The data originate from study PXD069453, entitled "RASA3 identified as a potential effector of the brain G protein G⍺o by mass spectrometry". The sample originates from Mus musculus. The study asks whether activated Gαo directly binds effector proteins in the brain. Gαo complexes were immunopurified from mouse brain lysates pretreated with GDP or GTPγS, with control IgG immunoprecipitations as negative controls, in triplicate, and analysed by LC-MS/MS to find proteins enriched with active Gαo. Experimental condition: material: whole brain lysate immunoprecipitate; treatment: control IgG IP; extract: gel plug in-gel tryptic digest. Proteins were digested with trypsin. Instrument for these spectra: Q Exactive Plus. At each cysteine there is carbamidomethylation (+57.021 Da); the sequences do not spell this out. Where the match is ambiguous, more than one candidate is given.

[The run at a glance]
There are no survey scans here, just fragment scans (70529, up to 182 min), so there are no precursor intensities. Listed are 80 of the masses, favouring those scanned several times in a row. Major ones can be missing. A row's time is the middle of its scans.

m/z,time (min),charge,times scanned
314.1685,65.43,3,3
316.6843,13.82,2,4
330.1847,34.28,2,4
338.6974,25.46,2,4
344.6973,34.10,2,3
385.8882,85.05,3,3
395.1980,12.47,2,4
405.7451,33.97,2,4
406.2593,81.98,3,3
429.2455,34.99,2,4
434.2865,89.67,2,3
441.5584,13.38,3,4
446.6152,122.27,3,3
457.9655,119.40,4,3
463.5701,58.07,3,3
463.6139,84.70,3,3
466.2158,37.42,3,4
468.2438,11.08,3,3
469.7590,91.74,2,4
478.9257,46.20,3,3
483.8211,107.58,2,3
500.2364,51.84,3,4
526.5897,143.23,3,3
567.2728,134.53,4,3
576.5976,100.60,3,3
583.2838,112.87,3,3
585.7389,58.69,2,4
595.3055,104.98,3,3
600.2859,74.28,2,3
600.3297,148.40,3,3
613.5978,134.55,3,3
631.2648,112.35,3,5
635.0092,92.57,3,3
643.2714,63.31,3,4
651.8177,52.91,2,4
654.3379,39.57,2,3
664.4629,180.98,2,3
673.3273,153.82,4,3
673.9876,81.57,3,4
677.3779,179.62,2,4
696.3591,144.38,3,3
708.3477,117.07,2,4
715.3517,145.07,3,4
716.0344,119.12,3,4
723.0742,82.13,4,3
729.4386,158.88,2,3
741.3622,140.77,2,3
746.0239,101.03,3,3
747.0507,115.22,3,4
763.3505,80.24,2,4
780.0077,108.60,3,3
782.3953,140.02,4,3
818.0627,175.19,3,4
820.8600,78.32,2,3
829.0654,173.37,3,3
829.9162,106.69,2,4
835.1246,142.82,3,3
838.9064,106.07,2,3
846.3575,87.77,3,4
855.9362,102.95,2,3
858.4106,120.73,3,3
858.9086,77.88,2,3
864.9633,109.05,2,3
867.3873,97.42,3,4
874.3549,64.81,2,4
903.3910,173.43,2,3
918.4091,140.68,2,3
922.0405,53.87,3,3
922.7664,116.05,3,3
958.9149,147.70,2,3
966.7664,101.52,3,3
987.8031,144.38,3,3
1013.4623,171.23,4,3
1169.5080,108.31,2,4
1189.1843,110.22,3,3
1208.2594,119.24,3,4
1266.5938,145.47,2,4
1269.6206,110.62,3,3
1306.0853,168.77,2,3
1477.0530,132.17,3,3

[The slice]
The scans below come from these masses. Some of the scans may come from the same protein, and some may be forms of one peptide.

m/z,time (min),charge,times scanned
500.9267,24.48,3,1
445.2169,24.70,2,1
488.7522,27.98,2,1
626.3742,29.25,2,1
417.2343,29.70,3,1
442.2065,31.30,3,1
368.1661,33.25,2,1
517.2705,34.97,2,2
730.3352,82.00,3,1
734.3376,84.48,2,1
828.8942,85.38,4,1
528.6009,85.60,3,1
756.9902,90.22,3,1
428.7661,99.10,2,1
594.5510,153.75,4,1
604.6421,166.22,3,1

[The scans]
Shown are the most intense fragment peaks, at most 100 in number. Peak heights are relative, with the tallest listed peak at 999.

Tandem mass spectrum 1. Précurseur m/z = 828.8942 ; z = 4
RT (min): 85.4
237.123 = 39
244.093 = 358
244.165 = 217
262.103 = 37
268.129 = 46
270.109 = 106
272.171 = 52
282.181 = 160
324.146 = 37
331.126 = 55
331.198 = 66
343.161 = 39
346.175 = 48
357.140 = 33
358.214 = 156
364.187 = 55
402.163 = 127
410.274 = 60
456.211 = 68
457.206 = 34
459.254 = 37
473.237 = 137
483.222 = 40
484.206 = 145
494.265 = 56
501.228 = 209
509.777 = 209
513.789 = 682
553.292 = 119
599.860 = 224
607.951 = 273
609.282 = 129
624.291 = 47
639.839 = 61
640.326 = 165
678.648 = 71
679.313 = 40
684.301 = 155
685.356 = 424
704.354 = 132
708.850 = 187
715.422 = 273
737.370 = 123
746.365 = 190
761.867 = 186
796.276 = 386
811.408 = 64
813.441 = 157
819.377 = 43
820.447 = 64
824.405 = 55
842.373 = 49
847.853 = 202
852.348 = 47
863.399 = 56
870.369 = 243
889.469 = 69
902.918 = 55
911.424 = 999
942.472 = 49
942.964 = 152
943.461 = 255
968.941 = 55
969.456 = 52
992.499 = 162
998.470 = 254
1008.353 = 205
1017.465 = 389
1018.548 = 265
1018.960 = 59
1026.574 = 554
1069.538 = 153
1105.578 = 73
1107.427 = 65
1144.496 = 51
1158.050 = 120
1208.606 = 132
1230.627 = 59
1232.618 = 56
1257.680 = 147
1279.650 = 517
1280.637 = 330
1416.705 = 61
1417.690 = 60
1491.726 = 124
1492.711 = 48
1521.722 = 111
Peptide matches:
- SSSPTSHWKPLAPDPSDDEHDPVDSISRPR (99%)
From: Unconventional myosin-XVIIIa (Myo18a, Q9JMH9)
Identified fragments: 272.171 (y(2)); 715.422 (y(6)); 358.214 (y(6)^2); 1026.574 (y(9)); 513.789 (y(9)^2); 639.839 (y(11)^2); 704.354 (y(12)^2); 761.867 (y(13)^2); 819.377 (y(14)^2); 911.424 (y(16)^2); 607.951 (y(16)^3); 968.941 (y(17)^2); 1017.465 (y(18)^2); 678.648 (y(18)^3); 1158.050 (y(21)^2); 262.103 (b(3)); 684.301 (b(7)); 870.369 (b(8)); 998.470 (b(9)); 1208.606 (b(11)); 1279.650 (b(12)); 640.326 (b(12)^2); 1491.726 (b(14)); 746.365 (b(14)^2); 902.918 (y(16)-NH3^2); 244.093 (b(3)-H2O); 737.370 (b(14)-H2O^2); 282.181 (internal PLA); 324.146 (internal HW); 410.274 (internal KPLA); 494.265 (internal PLAPD); 609.282 (internal PTSHW)

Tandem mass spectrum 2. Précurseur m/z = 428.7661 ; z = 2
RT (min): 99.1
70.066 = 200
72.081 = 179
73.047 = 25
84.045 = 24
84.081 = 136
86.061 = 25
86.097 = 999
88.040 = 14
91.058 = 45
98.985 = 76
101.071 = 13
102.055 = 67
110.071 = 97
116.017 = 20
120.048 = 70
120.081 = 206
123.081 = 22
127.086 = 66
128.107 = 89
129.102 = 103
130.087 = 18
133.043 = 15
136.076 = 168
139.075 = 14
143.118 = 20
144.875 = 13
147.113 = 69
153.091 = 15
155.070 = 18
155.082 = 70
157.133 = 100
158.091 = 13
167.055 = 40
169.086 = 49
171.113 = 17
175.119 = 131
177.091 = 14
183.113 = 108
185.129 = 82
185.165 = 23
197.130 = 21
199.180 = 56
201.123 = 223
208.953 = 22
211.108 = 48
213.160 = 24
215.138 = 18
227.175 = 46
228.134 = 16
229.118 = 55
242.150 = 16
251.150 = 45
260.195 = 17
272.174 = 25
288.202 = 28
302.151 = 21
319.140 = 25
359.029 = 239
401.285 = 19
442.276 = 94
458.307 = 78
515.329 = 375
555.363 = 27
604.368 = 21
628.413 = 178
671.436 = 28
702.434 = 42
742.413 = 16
Peptide matches:
- EVLGGLLR (99%)
From: Sorting nexin 32 (Snx32, A0A494B972)
Identified fragments: 175.119 (y(1)); 288.202 (y(2)); 401.285 (y(3)); 458.307 (y(4)); 515.329 (y(5)); 628.413 (y(6)); 229.118 (b(2)); 158.091 (y(1)-NH3); 211.108 (b(2)-H2O); 102.055 (a(1)); 201.123 (a(2)); 143.118 (internal LG-CO); 171.113 (internal LG); 185.165 (internal VL-CO); 199.180 (internal LL-CO); 213.160 (internal VL); 227.175 (internal LL); 228.134 (internal LGG); 72.081 (Imm-V); 84.045 (Imm-E-H2O); 86.097 (Imm-L/I)

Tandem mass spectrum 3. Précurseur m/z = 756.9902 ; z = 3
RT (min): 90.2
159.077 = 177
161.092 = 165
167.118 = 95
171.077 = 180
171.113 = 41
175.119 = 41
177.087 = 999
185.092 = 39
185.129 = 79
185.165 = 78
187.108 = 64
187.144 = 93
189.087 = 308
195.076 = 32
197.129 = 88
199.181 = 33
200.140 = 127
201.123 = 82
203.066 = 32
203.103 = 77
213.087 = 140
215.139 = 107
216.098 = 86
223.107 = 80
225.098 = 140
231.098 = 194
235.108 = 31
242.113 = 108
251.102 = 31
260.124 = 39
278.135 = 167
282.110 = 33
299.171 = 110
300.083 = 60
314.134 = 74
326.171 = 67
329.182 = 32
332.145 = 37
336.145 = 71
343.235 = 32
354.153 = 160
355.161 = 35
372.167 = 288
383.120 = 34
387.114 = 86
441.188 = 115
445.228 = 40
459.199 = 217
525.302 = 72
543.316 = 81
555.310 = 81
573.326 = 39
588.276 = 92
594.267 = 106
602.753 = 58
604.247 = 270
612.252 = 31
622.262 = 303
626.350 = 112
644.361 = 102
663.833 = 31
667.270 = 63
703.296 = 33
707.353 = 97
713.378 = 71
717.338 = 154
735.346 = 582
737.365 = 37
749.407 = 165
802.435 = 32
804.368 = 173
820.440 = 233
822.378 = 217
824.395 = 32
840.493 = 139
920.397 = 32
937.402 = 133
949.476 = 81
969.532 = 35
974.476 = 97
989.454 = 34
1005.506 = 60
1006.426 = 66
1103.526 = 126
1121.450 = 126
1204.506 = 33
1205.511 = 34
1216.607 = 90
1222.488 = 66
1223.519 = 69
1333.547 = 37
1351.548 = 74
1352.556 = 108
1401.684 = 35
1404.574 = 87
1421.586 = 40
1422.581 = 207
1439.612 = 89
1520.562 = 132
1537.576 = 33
Peptide matches:
- FSHSYLSDS[Phospho]DTEAKLTETSA (95%)
From: Unconventional myosin-XVIIIa (Myo18a, Q9JMH9)
Identified fragments: 177.087 (y(2)); 278.135 (y(3)); 749.407 (y(7)); 820.440 (y(8)); 949.476 (y(9)); 235.108 (b(2)); 372.167 (b(3)); 459.199 (b(4)); 622.262 (b(5)); 735.346 (b(6)); 822.378 (b(7)); 937.402 (b(8)); 1520.562 (b(13)); 159.077 (y(2)-H2O); 260.124 (y(3)-H2O); 802.435 (y(8)-H2O); 354.153 (b(3)-H2O); 441.188 (b(4)-H2O); 604.247 (b(5)-H2O); 717.338 (b(6)-H2O); 804.368 (b(7)-H2O); 1006.426 (b(9)-H3PO4); 1121.450 (b(10)-H3PO4); 1351.548 (b(12)-H3PO4); 1422.581 (b(13)-H3PO4); 594.267 (a(5)); 707.353 (a(6)); 161.092 (internal TS-CO); 171.077 (internal TS-H2O); 187.144 (internal LT-CO); 189.087 (internal TS); 197.129 (internal LT-H2O); 200.140 (internal AK); 201.123 (internal LS); 203.066 (internal SD); 203.103 (internal TE-CO); 213.087 (internal TE-H2O); 215.139 (internal LT); 223.107 (internal SY-CO); 225.098 (internal SH); 231.098 (internal TE); 251.102 (internal SY); 314.134 (internal TET-H2O); 329.182 (internal EAK); 332.145 (internal TET); 343.235 (internal KLT); 445.228 (internal LTET); 1352.556 (b(12)-H3PO4 M+1)

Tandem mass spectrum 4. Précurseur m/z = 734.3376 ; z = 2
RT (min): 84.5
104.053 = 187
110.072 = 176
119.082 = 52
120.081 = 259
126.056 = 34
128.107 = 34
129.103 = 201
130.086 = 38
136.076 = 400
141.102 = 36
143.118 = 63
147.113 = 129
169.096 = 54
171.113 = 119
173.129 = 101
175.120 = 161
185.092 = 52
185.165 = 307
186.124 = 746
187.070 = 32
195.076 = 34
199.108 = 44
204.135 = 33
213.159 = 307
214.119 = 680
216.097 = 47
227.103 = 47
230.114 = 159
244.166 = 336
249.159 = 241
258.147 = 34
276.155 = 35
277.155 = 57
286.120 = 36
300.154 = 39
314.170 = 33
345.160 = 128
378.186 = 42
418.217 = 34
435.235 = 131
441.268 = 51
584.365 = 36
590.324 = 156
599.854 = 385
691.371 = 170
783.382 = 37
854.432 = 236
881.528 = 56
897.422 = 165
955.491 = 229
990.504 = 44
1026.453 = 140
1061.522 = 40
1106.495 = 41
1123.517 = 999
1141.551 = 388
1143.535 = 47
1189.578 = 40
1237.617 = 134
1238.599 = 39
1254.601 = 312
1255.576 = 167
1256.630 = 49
Peptide matches:
- NVMPENSNFPYR (99%)
From: Adenylate kinase isoenzyme 5 (Ak5, Q920P5)
Identified fragments: 175.120 (y(1)); 435.235 (y(3)); 783.382 (y(6)); 897.422 (y(7)); 1123.517 (y(9)); 214.119 (b(2)); 345.160 (b(3)); 1106.495 (y(9)-NH3); 186.124 (a(2)); 199.108 (internal PE-CO); 227.103 (internal PE); 104.053 (Imm-M); 120.081 (Imm-F); 136.076 (Imm-Y)

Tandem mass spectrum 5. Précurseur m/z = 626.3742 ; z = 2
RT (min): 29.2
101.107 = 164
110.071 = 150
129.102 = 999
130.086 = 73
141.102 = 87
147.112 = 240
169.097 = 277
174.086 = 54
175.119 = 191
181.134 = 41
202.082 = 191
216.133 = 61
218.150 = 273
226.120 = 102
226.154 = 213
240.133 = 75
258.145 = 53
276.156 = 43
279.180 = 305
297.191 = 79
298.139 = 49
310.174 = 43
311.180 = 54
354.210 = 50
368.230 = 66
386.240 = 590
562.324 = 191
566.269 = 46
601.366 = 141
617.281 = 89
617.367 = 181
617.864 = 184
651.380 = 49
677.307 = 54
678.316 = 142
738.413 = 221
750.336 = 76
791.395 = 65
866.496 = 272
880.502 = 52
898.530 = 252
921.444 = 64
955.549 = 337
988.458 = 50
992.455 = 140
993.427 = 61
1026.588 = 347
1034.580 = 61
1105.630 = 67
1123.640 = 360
Peptide matches:
- KPAGPSISKPAAK (99%)
From: Myosin light chain 6B (Myl6b, Q8CI43)
Identified fragments: 147.112 (y(1)); 218.150 (y(2)); 386.240 (y(4)); 601.366 (y(6)); 898.530 (y(9)); 955.549 (y(10)); 1026.588 (y(11)); 1123.640 (y(12)); 562.324 (y(12)^2); 226.154 (b(2)); 297.191 (b(3)); 354.210 (b(4)); 651.380 (b(7)); 738.413 (b(8)); 866.496 (b(9)); 1034.580 (b(11)); 1105.630 (b(12)); 129.102 (y(1)-H2O); 130.086 (y(1)-NH3); 368.230 (y(4)-H2O); 279.180 (b(3)-H2O); 101.107 (a(1)); 617.367 (parent-H2O^2); 617.864 (parent-NH3^2); 141.102 (internal PA-CO); 169.097 (internal PA); 216.133 (internal SK); 240.133 (internal PAA)

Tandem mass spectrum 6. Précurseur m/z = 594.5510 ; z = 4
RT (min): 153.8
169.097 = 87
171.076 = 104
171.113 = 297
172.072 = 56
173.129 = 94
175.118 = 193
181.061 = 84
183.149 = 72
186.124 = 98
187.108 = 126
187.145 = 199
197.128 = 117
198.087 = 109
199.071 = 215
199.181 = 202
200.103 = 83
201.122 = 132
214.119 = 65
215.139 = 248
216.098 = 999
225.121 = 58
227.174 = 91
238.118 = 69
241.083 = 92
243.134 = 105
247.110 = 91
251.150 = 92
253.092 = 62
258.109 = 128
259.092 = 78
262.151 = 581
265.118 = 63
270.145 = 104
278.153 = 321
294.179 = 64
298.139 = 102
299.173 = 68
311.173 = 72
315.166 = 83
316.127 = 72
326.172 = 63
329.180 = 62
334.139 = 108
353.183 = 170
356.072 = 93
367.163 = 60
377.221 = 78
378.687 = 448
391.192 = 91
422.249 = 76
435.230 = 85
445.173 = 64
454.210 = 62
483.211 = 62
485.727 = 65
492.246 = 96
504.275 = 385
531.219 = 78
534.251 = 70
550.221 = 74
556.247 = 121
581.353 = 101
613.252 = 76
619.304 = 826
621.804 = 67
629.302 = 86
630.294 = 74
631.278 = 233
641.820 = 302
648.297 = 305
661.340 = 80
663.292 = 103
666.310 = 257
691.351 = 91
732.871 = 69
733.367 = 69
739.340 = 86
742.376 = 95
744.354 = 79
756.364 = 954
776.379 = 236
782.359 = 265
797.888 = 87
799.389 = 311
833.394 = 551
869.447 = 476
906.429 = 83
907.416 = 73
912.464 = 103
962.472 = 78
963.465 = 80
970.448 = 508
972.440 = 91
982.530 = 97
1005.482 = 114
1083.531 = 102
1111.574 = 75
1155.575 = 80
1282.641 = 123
Peptide matches:
- TNYTSVLTNVGAALHGFHDVMK (99%)
From: Protein phosphatase 1 regulatory subunit 21 (Ppp1r21, Q3TDD9)
Identified fragments: 278.153 (y(2)); 377.221 (y(3)); 492.246 (y(4)); 629.302 (y(5)); 776.379 (y(6)); 833.394 (y(7)); 970.448 (y(8)); 485.727 (y(8)^2); 1083.531 (y(9)); 1282.641 (y(12)); 641.820 (y(12)^2); 691.351 (y(13)^2); 216.098 (b(2)); 666.310 (b(6)); 238.118 (y(4)-NH3^2); 198.087 (b(2)-H2O); 199.071 (b(2)-NH3); 550.221 (b(5)-NH3); 648.297 (b(6)-H2O); 200.103 (internal GAA); 299.173 (internal VGAA); 311.173 (internal LTN-H2O); 315.166 (internal TNV); 329.180 (internal LTN)

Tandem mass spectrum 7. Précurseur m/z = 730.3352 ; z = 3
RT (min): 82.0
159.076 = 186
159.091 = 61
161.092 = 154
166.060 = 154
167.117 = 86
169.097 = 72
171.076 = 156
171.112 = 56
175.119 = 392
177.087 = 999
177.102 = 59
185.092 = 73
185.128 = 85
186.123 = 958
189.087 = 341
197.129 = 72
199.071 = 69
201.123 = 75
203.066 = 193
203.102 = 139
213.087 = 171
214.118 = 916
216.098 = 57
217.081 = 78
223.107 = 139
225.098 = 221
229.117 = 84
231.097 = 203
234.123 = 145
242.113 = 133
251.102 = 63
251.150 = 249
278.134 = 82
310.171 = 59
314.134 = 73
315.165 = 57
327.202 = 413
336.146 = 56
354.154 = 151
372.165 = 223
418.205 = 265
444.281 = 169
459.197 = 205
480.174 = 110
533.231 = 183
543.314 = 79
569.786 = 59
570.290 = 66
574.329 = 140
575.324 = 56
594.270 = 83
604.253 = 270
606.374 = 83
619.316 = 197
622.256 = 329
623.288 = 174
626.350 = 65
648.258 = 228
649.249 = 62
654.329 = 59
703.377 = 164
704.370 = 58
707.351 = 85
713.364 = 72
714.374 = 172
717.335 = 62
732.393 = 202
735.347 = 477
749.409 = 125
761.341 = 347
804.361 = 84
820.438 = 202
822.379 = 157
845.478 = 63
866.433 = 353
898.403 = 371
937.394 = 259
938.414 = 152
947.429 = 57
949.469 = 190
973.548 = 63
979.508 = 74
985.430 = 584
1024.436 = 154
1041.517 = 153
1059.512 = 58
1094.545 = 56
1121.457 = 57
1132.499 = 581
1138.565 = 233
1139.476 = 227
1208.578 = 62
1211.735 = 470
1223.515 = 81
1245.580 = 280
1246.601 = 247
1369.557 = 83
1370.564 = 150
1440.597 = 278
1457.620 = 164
Relative to scan 3, the neutral mass is about 79.97 Da lighter. The peaks in common include that scan's b(6), b(7), b(8), y(2), y(3), y(7), y(8) and y(9). Shifted by that mass: that scan's b(13) to 1440.597.
Peptide matches:
- FSHSYLSDSDTEAKLTETSA (99%)
From: Unconventional myosin-XVIIIa (Myo18a, Q9JMH9)
Identified fragments: 177.087 (y(2)); 278.134 (y(3)); 749.409 (y(7)); 820.438 (y(8)); 949.469 (y(9)); 372.165 (b(3)); 459.197 (b(4)); 622.256 (b(5)); 735.347 (b(6)); 822.379 (b(7)); 937.394 (b(8)); 1024.436 (b(9)); 1139.476 (b(10)); 1369.557 (b(12)); 1440.597 (b(13)); 159.076 (y(2)-H2O); 354.154 (b(3)-H2O); 604.253 (b(5)-H2O); 717.335 (b(6)-H2O); 804.361 (b(7)-H2O); 1121.457 (b(10)-H2O); 947.429 (b(17)-H2O^2); 594.270 (a(5)); 707.351 (a(6))

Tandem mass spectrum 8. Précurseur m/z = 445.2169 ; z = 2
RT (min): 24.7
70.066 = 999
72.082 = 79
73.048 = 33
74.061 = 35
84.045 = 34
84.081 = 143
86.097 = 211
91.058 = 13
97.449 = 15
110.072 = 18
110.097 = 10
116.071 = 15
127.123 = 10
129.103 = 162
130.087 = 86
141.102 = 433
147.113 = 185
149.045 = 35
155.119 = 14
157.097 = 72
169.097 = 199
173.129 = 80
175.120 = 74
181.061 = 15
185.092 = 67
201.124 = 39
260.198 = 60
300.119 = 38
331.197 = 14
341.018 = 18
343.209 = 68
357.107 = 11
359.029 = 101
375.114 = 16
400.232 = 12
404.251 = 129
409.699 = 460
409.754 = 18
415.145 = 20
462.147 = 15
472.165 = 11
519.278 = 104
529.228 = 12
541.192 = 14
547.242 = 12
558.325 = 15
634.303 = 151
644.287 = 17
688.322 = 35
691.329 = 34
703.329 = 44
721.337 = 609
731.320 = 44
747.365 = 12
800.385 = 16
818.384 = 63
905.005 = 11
Peptide matches:
- APSDDGSLK (99%)
From: Unconventional myosin-XVIIIa (Myo18a, Q9JMH9)
Identified fragments: 147.113 (y(1)); 260.198 (y(2)); 404.251 (y(4)); 519.278 (y(5)); 634.303 (y(6)); 721.337 (y(7)); 818.384 (y(8)); 409.699 (y(8)^2); 169.097 (b(2)); 129.103 (y(1)-H2O); 130.087 (y(1)-NH3); 703.329 (y(7)-H2O); 800.385 (y(8)-H2O); 141.102 (a(2)); 157.097 (internal PS-CO); 173.129 (internal SL-CO); 185.092 (internal PS); 201.124 (internal SL); 300.119 (internal PSD); 375.114 (internal SDDG); 415.145 (internal PSDD); 472.165 (internal PSDDG); 70.066 (Imm-P); 84.081 (Imm-K-NH3); 86.097 (Imm-L/I)

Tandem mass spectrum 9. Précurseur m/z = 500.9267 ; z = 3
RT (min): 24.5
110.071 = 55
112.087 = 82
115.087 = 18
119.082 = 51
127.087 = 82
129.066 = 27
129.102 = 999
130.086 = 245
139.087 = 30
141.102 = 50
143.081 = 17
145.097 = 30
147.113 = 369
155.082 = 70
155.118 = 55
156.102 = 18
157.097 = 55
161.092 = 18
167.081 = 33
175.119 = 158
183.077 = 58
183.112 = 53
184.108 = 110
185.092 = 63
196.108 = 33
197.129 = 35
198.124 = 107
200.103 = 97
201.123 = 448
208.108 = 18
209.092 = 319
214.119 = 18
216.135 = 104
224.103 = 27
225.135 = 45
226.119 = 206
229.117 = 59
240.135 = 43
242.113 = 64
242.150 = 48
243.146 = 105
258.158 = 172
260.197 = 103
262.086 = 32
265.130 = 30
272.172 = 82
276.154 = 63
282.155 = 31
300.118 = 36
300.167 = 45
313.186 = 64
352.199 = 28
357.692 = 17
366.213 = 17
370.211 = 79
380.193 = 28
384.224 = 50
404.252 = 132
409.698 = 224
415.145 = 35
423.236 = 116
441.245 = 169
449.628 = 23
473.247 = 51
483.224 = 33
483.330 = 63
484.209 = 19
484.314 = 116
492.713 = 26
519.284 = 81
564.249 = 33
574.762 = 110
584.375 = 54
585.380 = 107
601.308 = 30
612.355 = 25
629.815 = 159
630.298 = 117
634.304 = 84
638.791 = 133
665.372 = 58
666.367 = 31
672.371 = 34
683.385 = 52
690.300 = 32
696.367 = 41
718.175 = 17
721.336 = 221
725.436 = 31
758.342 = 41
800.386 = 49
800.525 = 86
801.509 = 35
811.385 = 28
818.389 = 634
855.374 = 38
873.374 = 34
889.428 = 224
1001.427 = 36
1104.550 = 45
Compared with scan 8, the neutral mass is about 611.34 Da heavier. The peaks in common include scan 8's y(1), y(2), y(4), y(6), y(7), y(8) and y(8)^2.
Peptide matches:
- NKGPSKAPSDDGSLK (99%)
From: Unconventional myosin-XVIIIa (Myo18a, Q9JMH9)
Identified fragments: 147.113 (y(1)); 260.197 (y(2)); 404.252 (y(4)); 634.304 (y(6)); 721.336 (y(7)); 818.389 (y(8)); 409.698 (y(8)^2); 889.428 (y(9)); 1104.550 (y(11)); 601.308 (y(12)^2); 629.815 (y(13)^2); 243.146 (b(2)); 300.167 (b(3)); 683.385 (b(7)); 129.102 (y(1)-H2O); 130.086 (y(1)-NH3); 800.386 (y(8)-H2O); 225.135 (b(2)-H2O); 226.119 (b(2)-NH3); 282.155 (b(3)-H2O); 380.193 (b(4)-NH3); 665.372 (b(7)-H2O); 272.172 (a(3)); 224.103 (internal GPS-H2O); 242.113 (internal GPS); 300.118 (internal PSD); 313.186 (internal PSK); 370.211 (internal KGPS); 384.224 (internal PSKA); 415.145 (internal PSDD)

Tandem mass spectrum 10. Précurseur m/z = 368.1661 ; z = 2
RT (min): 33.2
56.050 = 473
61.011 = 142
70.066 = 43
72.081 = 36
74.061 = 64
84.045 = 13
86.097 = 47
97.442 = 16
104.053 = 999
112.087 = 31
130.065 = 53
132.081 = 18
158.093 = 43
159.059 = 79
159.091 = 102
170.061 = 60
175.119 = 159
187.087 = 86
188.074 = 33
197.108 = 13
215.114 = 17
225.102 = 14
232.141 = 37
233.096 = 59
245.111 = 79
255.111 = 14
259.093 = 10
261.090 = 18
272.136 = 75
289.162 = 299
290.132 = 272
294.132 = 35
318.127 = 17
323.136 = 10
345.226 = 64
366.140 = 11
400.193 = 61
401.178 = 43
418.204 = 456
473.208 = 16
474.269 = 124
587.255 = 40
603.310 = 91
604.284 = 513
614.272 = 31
Peptide matches:
- STEEGGR (70%)
- another sequence or form (30%)
From: Mannoside acetylglucosaminyltransferase 3 (Mgat3, Q5RKT9), if the peptide is right
Identified fragments: 175.119 (y(1)); 232.141 (y(2)); 289.162 (y(3)); 418.204 (y(4)); 318.127 (b(3)); 158.093 (y(1)-NH3); 215.114 (y(2)-NH3); 272.136 (y(3)-NH3); 400.193 (y(4)-H2O); 401.178 (y(4)-NH3); 290.132 (a(3)); 74.061 (Imm-T); 84.045 (Imm-E-H2O); 112.087 (Imm-R-NH3)

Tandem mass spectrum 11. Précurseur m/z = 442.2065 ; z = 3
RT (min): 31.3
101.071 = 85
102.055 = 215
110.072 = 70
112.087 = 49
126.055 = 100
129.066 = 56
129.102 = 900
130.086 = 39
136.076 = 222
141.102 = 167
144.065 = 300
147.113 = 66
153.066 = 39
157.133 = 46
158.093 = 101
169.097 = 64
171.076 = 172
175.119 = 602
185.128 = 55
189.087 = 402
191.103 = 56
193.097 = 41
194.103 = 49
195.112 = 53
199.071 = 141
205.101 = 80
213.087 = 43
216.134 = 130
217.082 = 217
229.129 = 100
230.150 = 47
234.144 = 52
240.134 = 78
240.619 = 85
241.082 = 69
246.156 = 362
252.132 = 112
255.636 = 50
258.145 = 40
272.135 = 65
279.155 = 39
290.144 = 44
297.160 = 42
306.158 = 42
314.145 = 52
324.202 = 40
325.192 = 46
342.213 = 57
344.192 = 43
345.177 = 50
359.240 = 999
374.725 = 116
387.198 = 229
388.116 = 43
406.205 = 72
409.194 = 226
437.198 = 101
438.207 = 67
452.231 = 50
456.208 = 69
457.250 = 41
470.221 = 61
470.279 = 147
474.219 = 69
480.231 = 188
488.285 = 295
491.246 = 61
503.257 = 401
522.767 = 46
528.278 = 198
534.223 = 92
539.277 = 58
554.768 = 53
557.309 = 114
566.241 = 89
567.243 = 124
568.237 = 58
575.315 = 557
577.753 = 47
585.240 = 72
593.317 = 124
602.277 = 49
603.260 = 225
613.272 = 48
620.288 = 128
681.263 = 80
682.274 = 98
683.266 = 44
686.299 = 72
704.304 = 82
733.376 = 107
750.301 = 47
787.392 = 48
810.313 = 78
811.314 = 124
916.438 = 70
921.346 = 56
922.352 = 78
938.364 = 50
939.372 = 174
Peptide matches:
- DTKEEM[Oxidation]SELAR (99%)
From: Unconventional myosin-XVIIIa (Myo18a, Q9JMH9)
Identified fragments: 175.119 (y(1)); 246.156 (y(2)); 359.240 (y(3)); 488.285 (y(4)); 575.315 (y(5)); 554.768 (y(9)^2); 217.082 (b(2)); 345.177 (b(3)); 474.219 (b(4)); 603.260 (b(5)); 750.301 (b(6)); 158.093 (y(1)-NH3); 229.129 (y(2)-NH3); 342.213 (y(3)-NH3); 557.309 (y(5)-H2O); 279.155 (y(5)-H2O^2); 787.392 (y(7)-CH4SO); 916.438 (y(8)-CH4SO); 522.767 (y(9)-CH4SO^2); 199.071 (b(2)-H2O); 456.208 (b(4)-H2O); 686.299 (b(6)-CH4SO); 567.243 (b(10)-NH3^2); 189.087 (a(2)); 534.223 (internal KEEM[Oxidation]); 102.055 (Imm-E); 112.087 (Imm-R-NH3)

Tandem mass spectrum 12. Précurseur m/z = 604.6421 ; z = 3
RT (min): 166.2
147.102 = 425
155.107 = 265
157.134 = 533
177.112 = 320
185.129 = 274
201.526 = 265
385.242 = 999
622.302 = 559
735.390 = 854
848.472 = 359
Peptide matches:
- AIDYEQMLLLMMNVK (90%)
From: Syndetin (Vps50, Q8CI71)
Identified fragments: 622.302 (y(5)); 735.390 (y(6)); 848.472 (y(7)); 185.129 (b(2)); 157.134 (a(2))

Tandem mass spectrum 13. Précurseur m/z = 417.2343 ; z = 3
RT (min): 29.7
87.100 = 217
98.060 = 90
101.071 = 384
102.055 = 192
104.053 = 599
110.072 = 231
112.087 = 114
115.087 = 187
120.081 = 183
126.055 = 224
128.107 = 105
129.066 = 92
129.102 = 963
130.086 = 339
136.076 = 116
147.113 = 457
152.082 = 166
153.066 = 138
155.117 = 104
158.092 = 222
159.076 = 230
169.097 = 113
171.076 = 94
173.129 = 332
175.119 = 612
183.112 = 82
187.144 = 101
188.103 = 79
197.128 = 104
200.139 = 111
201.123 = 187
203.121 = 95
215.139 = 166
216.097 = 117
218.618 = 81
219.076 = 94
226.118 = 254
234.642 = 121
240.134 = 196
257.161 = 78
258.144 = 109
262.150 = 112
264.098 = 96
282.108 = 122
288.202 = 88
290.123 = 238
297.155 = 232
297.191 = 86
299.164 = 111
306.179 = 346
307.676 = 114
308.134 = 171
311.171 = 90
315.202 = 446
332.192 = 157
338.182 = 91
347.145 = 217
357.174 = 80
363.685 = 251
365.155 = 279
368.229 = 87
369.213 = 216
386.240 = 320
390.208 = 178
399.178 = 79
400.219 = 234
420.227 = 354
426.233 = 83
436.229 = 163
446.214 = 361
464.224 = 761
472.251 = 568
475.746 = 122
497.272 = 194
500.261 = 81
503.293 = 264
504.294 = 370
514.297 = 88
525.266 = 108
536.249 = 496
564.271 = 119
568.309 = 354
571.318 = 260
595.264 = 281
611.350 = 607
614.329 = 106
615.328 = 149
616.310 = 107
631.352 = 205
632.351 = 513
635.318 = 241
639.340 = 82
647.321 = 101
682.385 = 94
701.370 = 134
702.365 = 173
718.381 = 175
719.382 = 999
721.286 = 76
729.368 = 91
Peptide matches:
- AKAEPAAPQAPAK (99%)
From: Myosin light chain 6B (Myl6b, Q8CI43)
Identified fragments: 147.113 (y(1)); 315.202 (y(3)); 386.240 (y(4)); 514.297 (y(5)); 611.350 (y(6)); 306.179 (y(6)^2); 682.385 (y(7)); 200.139 (b(2)); 400.219 (b(4)); 497.272 (b(5)); 568.309 (b(6)); 639.340 (b(7)); 129.102 (y(1)-H2O); 130.086 (y(1)-NH3); 201.123 (y(2)-NH3); 297.191 (y(3)-H2O); 368.229 (y(4)-H2O); 369.213 (y(4)-NH3); 183.112 (b(2)-NH3); 240.134 (b(5)-H2O^2); 311.171 (b(7)-H2O^2); 718.381 (b(8)-H2O); 297.155 (internal APQ); 426.233 (internal KAEP); 101.071 (Imm-Q); 102.055 (Imm-E)

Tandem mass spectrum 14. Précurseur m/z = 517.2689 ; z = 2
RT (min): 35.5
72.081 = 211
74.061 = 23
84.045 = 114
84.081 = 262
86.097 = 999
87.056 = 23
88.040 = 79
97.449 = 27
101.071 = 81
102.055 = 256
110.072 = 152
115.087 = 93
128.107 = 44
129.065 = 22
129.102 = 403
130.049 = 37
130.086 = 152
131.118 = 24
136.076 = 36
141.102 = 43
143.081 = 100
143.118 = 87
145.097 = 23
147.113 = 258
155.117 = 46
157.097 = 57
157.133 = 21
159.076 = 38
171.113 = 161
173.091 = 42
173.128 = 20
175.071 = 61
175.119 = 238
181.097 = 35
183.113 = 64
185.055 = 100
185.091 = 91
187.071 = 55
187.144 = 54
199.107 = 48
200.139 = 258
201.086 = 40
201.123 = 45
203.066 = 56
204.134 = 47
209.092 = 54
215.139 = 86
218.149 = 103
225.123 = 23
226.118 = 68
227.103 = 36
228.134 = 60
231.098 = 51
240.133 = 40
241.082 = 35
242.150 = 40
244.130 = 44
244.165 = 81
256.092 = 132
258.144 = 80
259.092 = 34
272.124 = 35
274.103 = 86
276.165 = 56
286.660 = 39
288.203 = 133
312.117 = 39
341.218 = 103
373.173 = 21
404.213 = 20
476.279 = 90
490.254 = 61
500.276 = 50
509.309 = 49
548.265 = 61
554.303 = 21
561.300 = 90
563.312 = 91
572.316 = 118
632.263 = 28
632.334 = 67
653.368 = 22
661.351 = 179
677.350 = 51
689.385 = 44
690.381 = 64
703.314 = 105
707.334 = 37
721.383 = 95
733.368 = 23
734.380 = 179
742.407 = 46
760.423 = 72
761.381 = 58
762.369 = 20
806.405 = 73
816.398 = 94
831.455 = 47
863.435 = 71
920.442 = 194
Peptide matches:
- LGEGNSSITR (99%)
From: Sorting nexin 32 (Snx32, A0A494B972)
Identified fragments: 175.119 (y(1)); 276.165 (y(2)); 476.279 (y(4)); 563.312 (y(5)); 677.350 (y(6)); 734.380 (y(7)); 863.435 (y(8)); 920.442 (y(9)); 171.113 (b(2)); 143.118 (a(2)); 74.061 (Imm-T); 84.045 (Imm-E-H2O); 86.097 (Imm-L/I); 87.056 (Imm-N); 102.055 (Imm-E)

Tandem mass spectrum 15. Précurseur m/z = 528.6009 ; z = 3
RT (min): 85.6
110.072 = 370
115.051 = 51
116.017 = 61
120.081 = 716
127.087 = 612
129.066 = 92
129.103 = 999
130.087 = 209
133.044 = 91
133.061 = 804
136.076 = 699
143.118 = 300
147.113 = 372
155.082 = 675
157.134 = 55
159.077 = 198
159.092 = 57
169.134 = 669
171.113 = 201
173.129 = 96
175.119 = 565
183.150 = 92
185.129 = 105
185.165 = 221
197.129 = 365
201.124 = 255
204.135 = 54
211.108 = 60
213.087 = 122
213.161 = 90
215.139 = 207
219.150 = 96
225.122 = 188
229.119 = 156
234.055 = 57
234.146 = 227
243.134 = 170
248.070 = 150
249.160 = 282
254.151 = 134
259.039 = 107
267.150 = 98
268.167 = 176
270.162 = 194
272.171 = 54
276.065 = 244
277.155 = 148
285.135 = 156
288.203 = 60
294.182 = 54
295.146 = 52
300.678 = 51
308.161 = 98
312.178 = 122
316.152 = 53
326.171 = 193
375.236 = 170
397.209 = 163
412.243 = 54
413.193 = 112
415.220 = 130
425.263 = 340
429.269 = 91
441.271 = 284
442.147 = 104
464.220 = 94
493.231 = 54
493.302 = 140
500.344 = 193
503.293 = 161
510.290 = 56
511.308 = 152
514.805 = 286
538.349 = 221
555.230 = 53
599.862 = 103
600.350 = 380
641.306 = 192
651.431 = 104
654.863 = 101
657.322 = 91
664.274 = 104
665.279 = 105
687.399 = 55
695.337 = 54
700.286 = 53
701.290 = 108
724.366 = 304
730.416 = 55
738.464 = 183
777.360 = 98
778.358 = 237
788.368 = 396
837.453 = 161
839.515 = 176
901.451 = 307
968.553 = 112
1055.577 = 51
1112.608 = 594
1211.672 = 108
Peptide matches:
- DCPVGSETSLIIHR (99%)
From: Membrane-associated guanylate kinase, WW and PDZ domain-containing protein 2 (Magi2, Q9WVQ1)
Identified fragments: 175.119 (y(1)); 312.178 (y(2)); 425.263 (y(3)); 538.349 (y(4)); 651.431 (y(5)); 738.464 (y(6)); 839.515 (y(7)); 968.553 (y(8)); 1055.577 (y(9)); 1112.608 (y(10)); 1211.672 (y(11)); 654.863 (y(12)^2); 276.065 (b(2)); 248.070 (a(2)); 110.072 (Imm-H); 133.044 (Imm-C(cam))

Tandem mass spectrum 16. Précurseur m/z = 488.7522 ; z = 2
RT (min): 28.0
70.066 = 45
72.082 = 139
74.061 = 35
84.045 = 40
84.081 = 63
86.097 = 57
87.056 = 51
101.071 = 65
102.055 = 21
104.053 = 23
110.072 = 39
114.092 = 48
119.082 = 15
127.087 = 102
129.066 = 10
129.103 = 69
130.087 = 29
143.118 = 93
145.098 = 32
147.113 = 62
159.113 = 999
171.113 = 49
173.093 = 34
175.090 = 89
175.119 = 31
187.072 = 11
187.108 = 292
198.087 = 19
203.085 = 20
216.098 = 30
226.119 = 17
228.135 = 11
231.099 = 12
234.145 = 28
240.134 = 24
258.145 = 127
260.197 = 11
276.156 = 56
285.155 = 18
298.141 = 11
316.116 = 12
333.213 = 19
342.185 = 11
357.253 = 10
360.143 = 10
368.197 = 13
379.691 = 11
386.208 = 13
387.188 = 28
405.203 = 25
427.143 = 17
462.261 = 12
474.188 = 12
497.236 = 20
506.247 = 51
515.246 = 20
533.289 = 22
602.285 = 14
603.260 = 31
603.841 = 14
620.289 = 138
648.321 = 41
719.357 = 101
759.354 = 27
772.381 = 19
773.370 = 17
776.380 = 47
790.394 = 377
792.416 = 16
Peptide matches:
- SVAVNTEEK (99%)
From: SH3-containing GRB2-like protein 3-interacting protein 1 (Sgip1, Q8VD37)
Identified fragments: 147.113 (y(1)); 276.156 (y(2)); 506.247 (y(4)); 620.289 (y(5)); 719.357 (y(6)); 790.394 (y(7)); 187.108 (b(2)); 258.145 (b(3)); 129.103 (y(1)-H2O); 130.087 (y(1)-NH3); 387.188 (y(3)-H2O); 603.260 (y(5)-NH3); 772.381 (y(7)-H2O); 773.370 (y(7)-NH3); 240.134 (b(3)-H2O); 159.113 (a(2)); 143.118 (internal VA-CO); 171.113 (internal VA); 198.087 (internal NT-H2O); 216.098 (internal NT); 231.099 (internal TE); 285.155 (internal AVN); 360.143 (internal TEE); 72.082 (Imm-V); 74.061 (Imm-T); 84.045 (Imm-E-H2O); 84.081 (Imm-K-NH3); 87.056 (Imm-N); 102.055 (Imm-E)

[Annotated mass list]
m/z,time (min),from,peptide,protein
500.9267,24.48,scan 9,NKGPSKAPSDDGSLK,Myo18a
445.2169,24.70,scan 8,APSDDGSLK,Myo18a
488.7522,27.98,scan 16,SVAVNTEEK,Sgip1
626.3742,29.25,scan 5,KPAGPSISKPAAK,Myl6b
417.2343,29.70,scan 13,AKAEPAAPQAPAK,Myl6b
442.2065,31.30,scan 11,DTKEEM[Oxidation]SELAR,Myo18a
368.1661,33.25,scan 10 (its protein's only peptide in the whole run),STEEGGR (uncertain),"Mgat3, if the peptide is right (rests on one peptide)"
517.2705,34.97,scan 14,LGEGNSSITR,Snx32
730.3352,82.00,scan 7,FSHSYLSDSDTEAKLTETSA,Myo18a
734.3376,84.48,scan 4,NVMPENSNFPYR,Ak5
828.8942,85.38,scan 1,SSSPTSHWKPLAPDPSDDEHDPVDSISRPR,Myo18a
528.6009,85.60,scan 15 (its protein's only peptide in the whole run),DCPVGSETSLIIHR,Magi2 (rests on one peptide)
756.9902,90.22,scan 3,FSHSYLSDS[Phospho]DTEAKLTETSA,Myo18a
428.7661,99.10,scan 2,EVLGGLLR,Snx32
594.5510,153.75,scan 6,TNYTSVLTNVGAALHGFHDVMK,Ppp1r21
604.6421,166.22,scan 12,AIDYEQMLLLMMNVK,Vps50

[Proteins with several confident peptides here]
- Scans 1, 3, 7, 8, 9 and 11: 5 peptides of Unconventional myosin-XVIIIa (Myo18a, Q9JMH9). These scans cover residues 1878-1888 and 1986-2050 of its 2050 residues.
- Scans 2 and 14: 2 peptides of Sorting nexin 32 (Snx32, A0A494B972). These scans cover residues 105-114 and 177-184 of its 451 residues.
- Scans 5 and 13: 2 peptides of Myosin light chain 6B (Myl6b, Q8CI43). These scans cover residues 11-23 and 33-45 of its 207 residues.